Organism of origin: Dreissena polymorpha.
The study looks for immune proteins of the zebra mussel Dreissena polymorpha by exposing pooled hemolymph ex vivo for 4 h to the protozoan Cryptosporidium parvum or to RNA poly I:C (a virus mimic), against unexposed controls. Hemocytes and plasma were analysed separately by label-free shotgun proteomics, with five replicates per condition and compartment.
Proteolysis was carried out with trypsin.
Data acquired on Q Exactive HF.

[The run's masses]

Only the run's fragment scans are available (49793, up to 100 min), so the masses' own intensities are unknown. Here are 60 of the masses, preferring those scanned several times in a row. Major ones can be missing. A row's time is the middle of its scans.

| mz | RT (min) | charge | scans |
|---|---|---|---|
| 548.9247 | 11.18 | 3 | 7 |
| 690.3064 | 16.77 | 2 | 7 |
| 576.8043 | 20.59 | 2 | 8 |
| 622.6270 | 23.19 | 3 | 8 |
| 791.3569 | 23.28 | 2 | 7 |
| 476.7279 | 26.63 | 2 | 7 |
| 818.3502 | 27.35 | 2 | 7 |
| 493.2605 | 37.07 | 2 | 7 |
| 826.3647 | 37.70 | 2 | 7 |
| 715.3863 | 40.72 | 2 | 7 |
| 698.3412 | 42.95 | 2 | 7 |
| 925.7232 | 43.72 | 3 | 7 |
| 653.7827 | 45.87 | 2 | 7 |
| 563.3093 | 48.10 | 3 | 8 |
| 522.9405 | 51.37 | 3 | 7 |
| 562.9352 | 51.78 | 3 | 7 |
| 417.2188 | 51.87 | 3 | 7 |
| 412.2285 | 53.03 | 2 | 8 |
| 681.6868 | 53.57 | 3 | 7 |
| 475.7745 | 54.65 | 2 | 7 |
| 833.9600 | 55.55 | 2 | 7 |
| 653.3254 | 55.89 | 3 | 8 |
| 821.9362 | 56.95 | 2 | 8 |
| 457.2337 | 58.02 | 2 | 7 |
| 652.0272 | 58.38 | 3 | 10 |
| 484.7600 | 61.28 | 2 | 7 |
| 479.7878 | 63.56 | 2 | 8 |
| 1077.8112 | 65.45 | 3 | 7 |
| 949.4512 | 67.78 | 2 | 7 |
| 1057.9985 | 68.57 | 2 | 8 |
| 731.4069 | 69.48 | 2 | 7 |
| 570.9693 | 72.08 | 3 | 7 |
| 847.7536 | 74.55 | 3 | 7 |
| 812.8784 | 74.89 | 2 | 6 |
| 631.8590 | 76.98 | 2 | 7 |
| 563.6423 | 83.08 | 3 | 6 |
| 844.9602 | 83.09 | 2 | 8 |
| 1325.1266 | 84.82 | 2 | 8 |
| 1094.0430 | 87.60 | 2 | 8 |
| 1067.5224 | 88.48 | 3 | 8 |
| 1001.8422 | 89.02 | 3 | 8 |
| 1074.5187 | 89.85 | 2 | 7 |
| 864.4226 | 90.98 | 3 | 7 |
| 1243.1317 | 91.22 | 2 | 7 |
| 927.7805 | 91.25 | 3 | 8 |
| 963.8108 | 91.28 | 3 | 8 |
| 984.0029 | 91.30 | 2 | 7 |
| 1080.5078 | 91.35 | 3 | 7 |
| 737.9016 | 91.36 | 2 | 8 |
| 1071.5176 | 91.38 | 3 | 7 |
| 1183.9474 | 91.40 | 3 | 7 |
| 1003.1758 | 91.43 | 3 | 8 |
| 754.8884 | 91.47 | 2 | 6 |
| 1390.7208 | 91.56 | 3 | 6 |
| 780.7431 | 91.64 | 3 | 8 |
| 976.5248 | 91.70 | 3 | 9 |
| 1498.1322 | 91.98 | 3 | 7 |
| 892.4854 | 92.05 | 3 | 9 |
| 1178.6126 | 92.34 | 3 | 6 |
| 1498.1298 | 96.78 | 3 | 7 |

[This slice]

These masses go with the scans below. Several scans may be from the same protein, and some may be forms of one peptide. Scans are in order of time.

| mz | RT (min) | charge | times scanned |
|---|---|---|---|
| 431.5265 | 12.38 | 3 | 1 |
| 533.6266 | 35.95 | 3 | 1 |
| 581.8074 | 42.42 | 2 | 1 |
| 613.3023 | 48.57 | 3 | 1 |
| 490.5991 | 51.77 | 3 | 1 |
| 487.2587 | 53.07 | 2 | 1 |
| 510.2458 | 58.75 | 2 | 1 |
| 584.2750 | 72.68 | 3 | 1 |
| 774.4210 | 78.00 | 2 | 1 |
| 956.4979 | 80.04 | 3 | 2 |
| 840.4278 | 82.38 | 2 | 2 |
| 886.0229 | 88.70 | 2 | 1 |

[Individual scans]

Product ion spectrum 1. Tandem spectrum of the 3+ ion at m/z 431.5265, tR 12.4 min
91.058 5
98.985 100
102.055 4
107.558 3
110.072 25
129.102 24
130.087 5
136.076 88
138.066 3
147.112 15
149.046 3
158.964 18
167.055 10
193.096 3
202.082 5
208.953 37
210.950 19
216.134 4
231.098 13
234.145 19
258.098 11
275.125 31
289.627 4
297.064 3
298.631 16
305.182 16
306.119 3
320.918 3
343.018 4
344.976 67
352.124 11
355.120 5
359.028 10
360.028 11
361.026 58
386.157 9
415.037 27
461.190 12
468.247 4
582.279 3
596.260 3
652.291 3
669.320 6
Leading candidate: HHEGYSNYASK
Probability correct: 99%
Source protein: alpha-L-fucosidase (DPMN_120771, A0A9D4GP93)
Ion assignments: 136.076 is immonium Y, 275.125 is b2, 110.072 is immonium H, 129.102 is y1-H2O, 234.145 is y2, 305.182 is y3, 147.112 is y1, 231.098 is b4++, 461.190 is b4, 386.157 is b3-H2O, 669.320 is y6, 130.087 is y1-NH3, 468.247 is y4, 216.134 is y2-H2O, 102.055 is immonium E, 138.066 is b2++, 652.291 is y6-NH3

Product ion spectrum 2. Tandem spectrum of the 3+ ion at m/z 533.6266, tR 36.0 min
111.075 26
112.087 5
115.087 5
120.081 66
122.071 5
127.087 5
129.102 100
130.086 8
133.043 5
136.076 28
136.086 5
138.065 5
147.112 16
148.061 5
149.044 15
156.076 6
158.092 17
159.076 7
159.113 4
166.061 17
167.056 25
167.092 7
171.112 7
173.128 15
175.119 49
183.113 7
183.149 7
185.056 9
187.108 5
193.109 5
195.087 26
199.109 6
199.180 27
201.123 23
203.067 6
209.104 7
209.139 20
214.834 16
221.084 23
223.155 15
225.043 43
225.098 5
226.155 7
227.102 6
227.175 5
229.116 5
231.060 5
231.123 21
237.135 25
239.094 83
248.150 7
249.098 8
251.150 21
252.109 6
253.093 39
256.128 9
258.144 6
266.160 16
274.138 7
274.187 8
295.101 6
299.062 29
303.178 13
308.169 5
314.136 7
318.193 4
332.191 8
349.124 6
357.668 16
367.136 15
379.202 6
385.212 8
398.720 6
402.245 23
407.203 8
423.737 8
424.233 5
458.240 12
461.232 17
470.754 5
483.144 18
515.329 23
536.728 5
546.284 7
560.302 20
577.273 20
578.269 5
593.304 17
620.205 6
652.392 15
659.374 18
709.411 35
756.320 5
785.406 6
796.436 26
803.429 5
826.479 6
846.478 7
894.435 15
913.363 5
Leading candidate: IIHDNPIHVVEGQK
Probability correct: 90%
Source protein: Calx-beta domain-containing protein (DPMN_106530, A0A9D4K552)
Ion assignments: 129.102 is y1-H2O, 199.180 is a2, 796.436 is y7, 231.123 is y4++, 560.302 is y5, 659.374 is y6, 593.304 is b5, 461.232 is y4, 147.112 is y1, 332.191 is y3, 130.086 is y1-NH3, 258.144 is y2-NH3, 398.720 is y7++, 227.175 is b2, 803.429 is b7, 470.754 is b8++

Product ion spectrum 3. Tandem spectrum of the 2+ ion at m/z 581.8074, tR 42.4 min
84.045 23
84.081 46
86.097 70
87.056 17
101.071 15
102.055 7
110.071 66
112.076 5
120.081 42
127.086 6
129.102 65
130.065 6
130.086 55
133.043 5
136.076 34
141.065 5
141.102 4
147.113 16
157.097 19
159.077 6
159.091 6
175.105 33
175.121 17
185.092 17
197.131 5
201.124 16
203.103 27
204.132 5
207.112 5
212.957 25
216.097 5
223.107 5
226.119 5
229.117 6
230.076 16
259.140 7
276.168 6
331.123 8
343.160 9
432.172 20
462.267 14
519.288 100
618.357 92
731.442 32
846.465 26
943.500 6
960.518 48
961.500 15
Leading candidate: TTNDLVGSVTR
Probability correct: 99%
Source protein: Sortilin-related receptor (DPMN_031557, A0A9D4RJF5)
Ion assignments: 519.288 is y5, 618.357 is y6, 86.097 is immonium L/I, 129.102 is internal VG-CO, 960.518 is y9, 175.105 is a2, 731.442 is y7, 203.103 is b2, 846.465 is y8, 432.172 is b4, 157.097 is internal VG, 185.092 is b2-H2O, 175.121 is y1, 87.056 is immonium N, 201.124 is internal VT, 230.076 is internal ND, 462.267 is y4, 343.160 is internal NDL, 331.123 is internal TND, 259.140 is y2-NH3, 276.168 is y2, 229.117 is internal DL, 216.097 is internal TN

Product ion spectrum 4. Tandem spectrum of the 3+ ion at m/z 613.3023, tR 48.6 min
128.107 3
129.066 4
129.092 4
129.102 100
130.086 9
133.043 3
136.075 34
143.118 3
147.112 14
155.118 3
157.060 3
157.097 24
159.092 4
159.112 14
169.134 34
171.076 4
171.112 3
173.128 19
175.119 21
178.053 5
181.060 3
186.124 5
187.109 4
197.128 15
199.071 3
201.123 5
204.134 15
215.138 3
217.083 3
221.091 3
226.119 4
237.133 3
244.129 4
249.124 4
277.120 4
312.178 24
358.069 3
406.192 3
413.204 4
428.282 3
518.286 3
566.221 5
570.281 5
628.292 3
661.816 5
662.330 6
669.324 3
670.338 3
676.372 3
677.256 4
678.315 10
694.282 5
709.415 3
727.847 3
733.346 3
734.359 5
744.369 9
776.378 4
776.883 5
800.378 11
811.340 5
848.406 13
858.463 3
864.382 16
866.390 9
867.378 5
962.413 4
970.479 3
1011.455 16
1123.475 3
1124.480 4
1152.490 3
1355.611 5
Leading candidate: GVEPVTDKFGLQC[Carbamidomethyl]SDGK with an M+1 precursor
Probability correct: 99%
Source protein: Calx-beta domain-containing protein (DPMN_106530, A0A9D4K552)
Ion assignments: 129.102 is a2, 169.134 is internal PV-CO, 157.097 is b2, 173.128 is internal VT-CO, 864.382 is y8, 1011.455 is y9, 204.134 is y2, 197.128 is internal PV, 147.112 is y1, 678.315 is y12++, 130.086 is y1-NH3, 694.282 is y6, 566.221 is y5, 186.124 is y2-H2O, 201.123 is internal VT, 570.281 is y10++, 776.883 is y14++ isotope, 1355.611 is y12, 776.378 is y14++, 413.204 is internal PVTD, 677.256 is y6-NH3, 187.109 is y2-NH3, 244.129 is internal DK, 727.847 is y13++, 199.071 is internal TD-H2O, 143.118 is internal GL-CO, 133.043 is immonium C(cam), 406.192 is y4, 217.083 is internal TD, 171.112 is internal GL

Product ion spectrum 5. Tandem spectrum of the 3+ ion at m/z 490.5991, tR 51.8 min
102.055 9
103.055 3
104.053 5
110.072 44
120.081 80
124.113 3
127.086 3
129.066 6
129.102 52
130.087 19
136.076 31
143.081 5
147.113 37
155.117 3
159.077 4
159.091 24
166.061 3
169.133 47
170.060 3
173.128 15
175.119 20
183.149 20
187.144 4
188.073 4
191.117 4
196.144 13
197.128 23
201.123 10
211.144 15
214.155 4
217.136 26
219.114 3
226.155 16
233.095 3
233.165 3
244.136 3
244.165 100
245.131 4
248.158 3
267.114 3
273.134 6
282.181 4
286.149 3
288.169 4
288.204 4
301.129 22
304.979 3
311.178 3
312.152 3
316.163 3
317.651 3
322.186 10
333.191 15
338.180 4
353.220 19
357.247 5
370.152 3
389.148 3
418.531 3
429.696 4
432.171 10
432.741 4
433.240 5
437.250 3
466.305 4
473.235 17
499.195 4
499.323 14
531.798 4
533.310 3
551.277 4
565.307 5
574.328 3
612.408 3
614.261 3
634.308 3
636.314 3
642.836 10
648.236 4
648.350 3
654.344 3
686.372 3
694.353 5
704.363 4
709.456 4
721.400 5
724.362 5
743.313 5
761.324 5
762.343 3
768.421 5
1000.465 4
Leading candidate: LMYHSEPLAAIPK
Probability correct: 99%
Source protein: Uncharacterized protein (DPMN_026635, A0A9D4LRI0)
Ion assignments: 244.165 is y2, 129.102 is y1-H2O, 110.072 is immonium H, 147.113 is y1, 136.076 is immonium Y, 217.136 is a2, 130.087 is y1-NH3, 353.220 is internal PLAA, 226.155 is y2-H2O, 499.323 is y5, 432.171 is internal MYH, 102.055 is immonium E, 273.134 is b4++, 104.053 is immonium M, 743.313 is b6-H2O, 357.247 is y3, 761.324 is b6, 709.456 is y7, 466.305 is internal PLAAI, 429.696 is b7++, 282.181 is internal PLA, 531.798 is y10++, 245.131 is b2, 612.408 is y6

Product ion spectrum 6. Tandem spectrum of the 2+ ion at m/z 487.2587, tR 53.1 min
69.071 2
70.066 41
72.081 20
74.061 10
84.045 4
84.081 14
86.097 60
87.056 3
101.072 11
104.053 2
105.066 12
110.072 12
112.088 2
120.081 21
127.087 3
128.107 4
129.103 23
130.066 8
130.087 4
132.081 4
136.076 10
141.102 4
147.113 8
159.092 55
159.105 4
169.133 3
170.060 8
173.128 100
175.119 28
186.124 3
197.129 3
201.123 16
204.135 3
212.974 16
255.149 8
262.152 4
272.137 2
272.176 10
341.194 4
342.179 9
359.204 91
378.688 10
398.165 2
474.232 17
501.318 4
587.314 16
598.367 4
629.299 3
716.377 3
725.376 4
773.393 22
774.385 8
Leading candidate: TVWLDPSR
Probability correct: 99%
Source protein: Calx-beta domain-containing protein (DPMN_106530, A0A9D4K552)
Ion assignments: 173.128 is a2, 359.204 is y3, 86.097 is immonium L/I, 159.092 is immonium W, 70.066 is immonium P, 175.119 is y1, 773.393 is y6, 72.081 is immonium V, 474.232 is y4, 201.123 is b2, 587.314 is y5, 74.061 is a1, 378.688 is y6-NH3++, 342.179 is y3-NH3, 262.152 is y2, 341.194 is y3-H2O, 112.088 is immonium R-NH3

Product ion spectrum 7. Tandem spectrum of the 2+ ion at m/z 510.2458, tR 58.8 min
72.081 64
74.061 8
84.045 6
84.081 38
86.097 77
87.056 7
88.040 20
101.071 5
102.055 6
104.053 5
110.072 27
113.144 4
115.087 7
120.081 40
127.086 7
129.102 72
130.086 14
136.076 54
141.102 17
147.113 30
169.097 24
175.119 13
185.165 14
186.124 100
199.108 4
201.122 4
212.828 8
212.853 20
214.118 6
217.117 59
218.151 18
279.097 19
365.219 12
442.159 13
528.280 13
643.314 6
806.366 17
Leading candidate: NVYDYFAK
Probability correct: 99%
Source protein: Uncharacterized protein (DPMN_095794, A0A9D4LA15)
Ion assignments: 186.124 is a2, 129.102 is y1-H2O, 72.081 is immonium V, 136.076 is immonium Y, 120.081 is immonium F, 84.081 is immonium K-NH3, 147.113 is y1, 88.040 is immonium D, 279.097 is internal YD, 218.151 is y2, 806.366 is y6, 130.086 is y1-NH3, 442.159 is internal YDY, 528.280 is y4, 365.219 is y3, 87.056 is a1, 214.118 is b2, 643.314 is y5, 201.122 is y2-NH3

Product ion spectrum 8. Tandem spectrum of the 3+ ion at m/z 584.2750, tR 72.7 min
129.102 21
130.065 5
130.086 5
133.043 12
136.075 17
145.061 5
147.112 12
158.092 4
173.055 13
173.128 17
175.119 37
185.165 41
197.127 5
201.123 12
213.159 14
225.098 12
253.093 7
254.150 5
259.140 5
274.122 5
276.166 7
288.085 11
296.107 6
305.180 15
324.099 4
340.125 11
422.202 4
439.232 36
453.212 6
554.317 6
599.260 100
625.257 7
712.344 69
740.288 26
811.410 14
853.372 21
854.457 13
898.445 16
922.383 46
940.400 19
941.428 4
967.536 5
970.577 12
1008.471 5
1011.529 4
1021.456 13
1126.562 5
Leading candidate: DGDLSHDLSVLC[Carbamidomethyl]YTR
Probability correct: 99%
Source protein: Calx-beta domain-containing protein (DPMN_106530, A0A9D4K552)
Ion assignments: 599.260 is y4, 712.344 is y5, 922.383 is b9-H2O, 185.165 is internal VL-CO, 175.119 is y1, 439.232 is y3, 740.288 is b7, 853.372 is b8, 940.400 is b9, 136.075 is immonium Y, 173.128 is internal LS-CO, 898.445 is y7, 213.159 is internal VL, 811.410 is y6, 1021.456 is b10-H2O, 173.055 is b2, 201.123 is internal LS, 225.098 is internal SH, 133.043 is immonium C(cam), 340.125 is internal SHD, 288.085 is b3, 253.093 is internal HD, 625.257 is b6, 276.166 is y2, 453.212 is internal DLSH, 296.107 is internal C[Carbamidomethyl]Y-CO, 274.122 is internal LC[Carbamidomethyl], 145.061 is a2, 259.140 is y2-NH3, 1126.562 is y9, 1011.529 is y8, 422.202 is y3-NH3, 324.099 is internal C[Carbamidomethyl]Y, 158.092 is y1-NH3

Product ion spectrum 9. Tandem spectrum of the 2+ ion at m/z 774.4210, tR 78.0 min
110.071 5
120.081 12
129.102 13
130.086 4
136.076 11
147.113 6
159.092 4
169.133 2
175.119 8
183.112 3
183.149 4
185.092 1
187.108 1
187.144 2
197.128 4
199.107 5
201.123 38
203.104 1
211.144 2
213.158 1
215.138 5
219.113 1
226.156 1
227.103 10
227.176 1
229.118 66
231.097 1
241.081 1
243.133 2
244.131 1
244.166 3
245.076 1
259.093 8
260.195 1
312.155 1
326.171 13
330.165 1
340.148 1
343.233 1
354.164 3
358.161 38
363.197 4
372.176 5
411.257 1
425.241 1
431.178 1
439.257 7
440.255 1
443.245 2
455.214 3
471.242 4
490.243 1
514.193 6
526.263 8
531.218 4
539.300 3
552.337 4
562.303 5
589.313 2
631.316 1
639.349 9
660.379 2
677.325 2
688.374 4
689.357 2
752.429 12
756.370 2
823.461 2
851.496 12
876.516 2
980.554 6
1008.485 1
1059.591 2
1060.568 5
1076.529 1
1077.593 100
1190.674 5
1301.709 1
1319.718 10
Leading candidate: VEELPEVLIYSTR
Probability correct: 99%
Source protein: Sortilin-related receptor (DPMN_031557, A0A9D4RJF5)
Ion assignments: 1077.593 is y9, 229.118 is b2, 201.123 is a2, 358.161 is b3, 326.171 is internal PEV, 752.429 is y6, 851.496 is y7, 136.076 is immonium Y, 227.103 is internal PE, 1319.718 is y11, 639.349 is y5, 259.093 is internal EE, 175.119 is y1, 526.263 is y4, 439.257 is internal LPEV, 1190.674 is y10, 215.138 is internal EL-CO, 372.176 is internal EEL, 1060.568 is y9-NH3, 199.107 is internal PE-CO, 363.197 is y3, 552.337 is internal PEVLI, 183.149 is internal LP-CO, 471.242 is b4, 539.300 is y9++, 354.164 is internal EEL-H2O, 1059.591 is y9-H2O, 243.133 is internal EL, 211.144 is internal LP, 227.176 is internal LI, 241.081 is internal EE-H2O, 330.165 is a3, 340.148 is b3-H2O, 1301.709 is y11-H2O, 231.097 is internal EE-CO, 213.158 is internal VL

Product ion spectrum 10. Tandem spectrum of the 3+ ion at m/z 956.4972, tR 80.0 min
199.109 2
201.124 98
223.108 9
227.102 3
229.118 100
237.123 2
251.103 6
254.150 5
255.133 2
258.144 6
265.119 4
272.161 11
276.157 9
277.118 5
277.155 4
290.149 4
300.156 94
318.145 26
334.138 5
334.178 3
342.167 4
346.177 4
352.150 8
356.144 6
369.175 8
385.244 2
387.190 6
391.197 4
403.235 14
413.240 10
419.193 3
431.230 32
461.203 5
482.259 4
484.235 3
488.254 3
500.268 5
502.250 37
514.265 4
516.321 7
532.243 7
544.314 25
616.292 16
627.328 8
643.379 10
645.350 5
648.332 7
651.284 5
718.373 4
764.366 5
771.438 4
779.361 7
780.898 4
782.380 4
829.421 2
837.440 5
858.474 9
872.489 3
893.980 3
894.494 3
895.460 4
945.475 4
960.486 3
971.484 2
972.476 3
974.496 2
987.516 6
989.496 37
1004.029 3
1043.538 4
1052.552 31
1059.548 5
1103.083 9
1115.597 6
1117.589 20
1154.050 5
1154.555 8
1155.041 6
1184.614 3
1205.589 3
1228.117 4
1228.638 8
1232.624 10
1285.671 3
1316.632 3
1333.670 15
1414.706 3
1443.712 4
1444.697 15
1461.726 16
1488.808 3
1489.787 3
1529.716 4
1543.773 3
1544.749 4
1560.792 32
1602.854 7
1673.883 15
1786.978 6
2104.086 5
Leading candidate: no reliable match

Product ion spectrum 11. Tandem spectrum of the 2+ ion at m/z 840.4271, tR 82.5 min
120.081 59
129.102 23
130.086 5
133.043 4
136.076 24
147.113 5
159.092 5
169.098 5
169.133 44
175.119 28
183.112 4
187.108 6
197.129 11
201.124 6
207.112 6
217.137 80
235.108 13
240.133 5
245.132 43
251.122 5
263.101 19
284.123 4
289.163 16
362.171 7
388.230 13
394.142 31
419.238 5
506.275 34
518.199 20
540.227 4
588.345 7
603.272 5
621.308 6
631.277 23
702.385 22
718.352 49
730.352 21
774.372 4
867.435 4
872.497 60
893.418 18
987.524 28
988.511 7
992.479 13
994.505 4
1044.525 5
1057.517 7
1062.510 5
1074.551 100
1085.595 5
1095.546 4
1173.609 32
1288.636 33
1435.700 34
Leading candidate: IMFDVSDGLNSLVNR
Probability correct: 99%
Source protein: Calx-beta domain-containing protein (DPMN_106530, A0A9D4K552)
Ion assignments: 1074.551 is y10, 217.137 is a2, 872.497 is y8, 120.081 is immonium F, 718.352 is y13++, 245.132 is b2, 1435.700 is y13, 1288.636 is y12, 1173.609 is y11, 394.142 is internal MFD, 987.524 is y9, 175.119 is y1, 702.385 is y6, 263.101 is internal FD, 289.163 is y2, 235.108 is internal FD-CO, 388.230 is y3, 362.171 is internal FDV, 1057.517 is y10-NH3, 588.345 is y5, 201.124 is internal SL, 187.108 is internal VS, 169.098 is internal VS-H2O, 183.112 is internal SL-H2O

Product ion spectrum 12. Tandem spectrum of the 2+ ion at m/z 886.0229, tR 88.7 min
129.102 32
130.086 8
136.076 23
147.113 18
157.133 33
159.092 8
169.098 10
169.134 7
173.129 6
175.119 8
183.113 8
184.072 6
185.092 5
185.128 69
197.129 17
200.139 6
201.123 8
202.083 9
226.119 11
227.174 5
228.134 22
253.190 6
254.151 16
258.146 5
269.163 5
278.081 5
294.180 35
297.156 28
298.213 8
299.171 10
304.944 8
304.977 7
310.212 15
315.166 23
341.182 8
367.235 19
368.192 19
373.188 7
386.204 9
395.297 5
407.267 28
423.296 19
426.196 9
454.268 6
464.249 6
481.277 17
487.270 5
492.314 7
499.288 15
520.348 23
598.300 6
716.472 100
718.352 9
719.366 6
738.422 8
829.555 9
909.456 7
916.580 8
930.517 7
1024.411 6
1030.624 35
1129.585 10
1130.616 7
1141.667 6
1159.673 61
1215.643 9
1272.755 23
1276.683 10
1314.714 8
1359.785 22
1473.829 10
Leading candidate: IALNSIENSLPVLLFK
Probability correct: 99%
Source protein: Calx-beta domain-containing protein (DPMN_106530, A0A9D4K552)
Ion assignments: 716.472 is y6, 185.128 is b2, 1159.673 is y10, 294.180 is y2, 1030.624 is y9, 157.133 is a2, 129.102 is y1-H2O, 407.267 is y3, 297.156 is internal LNS-H2O, 1272.755 is y11, 315.166 is internal LNS, 520.348 is y4, 1359.785 is y12, 228.134 is internal LN, 423.296 is internal LPVL, 147.113 is y1, 481.277 is b5-H2O, 197.129 is internal PV, 499.288 is b5, 310.212 is internal LPV, 299.171 is internal ALN, 1473.829 is y13, 386.204 is internal ALNS, 829.555 is y7, 202.083 is internal NS, 201.123 is internal SI, 916.580 is y8, 130.086 is y1-NH3, 183.113 is internal SI-H2O, 298.213 is b3, 169.134 is internal PV-CO, 173.129 is internal SI-CO, 1141.667 is y10-H2O, 184.072 is internal NS-H2O, 200.139 is internal LN-CO, 227.174 is internal LL

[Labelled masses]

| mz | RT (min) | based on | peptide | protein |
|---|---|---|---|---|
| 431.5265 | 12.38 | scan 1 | HHEGYSNYASK | alpha-L-fucosidase (A0A9D4GP93) |
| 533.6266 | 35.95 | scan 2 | IIHDNPIHVVEGQK | Calx-beta domain-containing protein (A0A9D4K552) |
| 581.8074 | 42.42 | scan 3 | TTNDLVGSVTR | Sortilin-related receptor (A0A9D4RJF5) |
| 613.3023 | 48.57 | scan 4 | GVEPVTDKFGLQC[Carbamidomethyl]SDGK with an M+1 precursor | Calx-beta domain-containing protein (A0A9D4K552) |
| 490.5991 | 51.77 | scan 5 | LMYHSEPLAAIPK | Uncharacterized protein (A0A9D4LRI0) |
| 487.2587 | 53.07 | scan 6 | TVWLDPSR | Calx-beta domain-containing protein (A0A9D4K552) |
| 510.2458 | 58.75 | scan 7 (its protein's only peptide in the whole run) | NVYDYFAK | Uncharacterized protein (A0A9D4LA15) (rests on one peptide) |
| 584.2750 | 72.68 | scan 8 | DGDLSHDLSVLC[Carbamidomethyl]YTR | Calx-beta domain-containing protein (A0A9D4K552) |
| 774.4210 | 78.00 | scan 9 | VEELPEVLIYSTR | Sortilin-related receptor (A0A9D4RJF5) |
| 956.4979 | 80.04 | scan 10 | unassigned | - |
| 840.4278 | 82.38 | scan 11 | IMFDVSDGLNSLVNR | Calx-beta domain-containing protein (A0A9D4K552) |
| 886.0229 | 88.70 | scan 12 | IALNSIENSLPVLLFK | Calx-beta domain-containing protein (A0A9D4K552) |

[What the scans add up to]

- Scans 2, 4, 6, 8, 11 and 12: 6 peptides of Calx-beta domain-containing protein (DPMN_106530, A0A9D4K552). These scans cover residues 46-53, 872-885, 953-969, 1192-1206, 1323-1338 and 1704-1718 of its 1802 residues.
- Scans 3 and 9: 2 peptides of Sortilin-related receptor (DPMN_031557, A0A9D4RJF5). These scans cover residues 265-275 and 754-766 of its 1642 residues.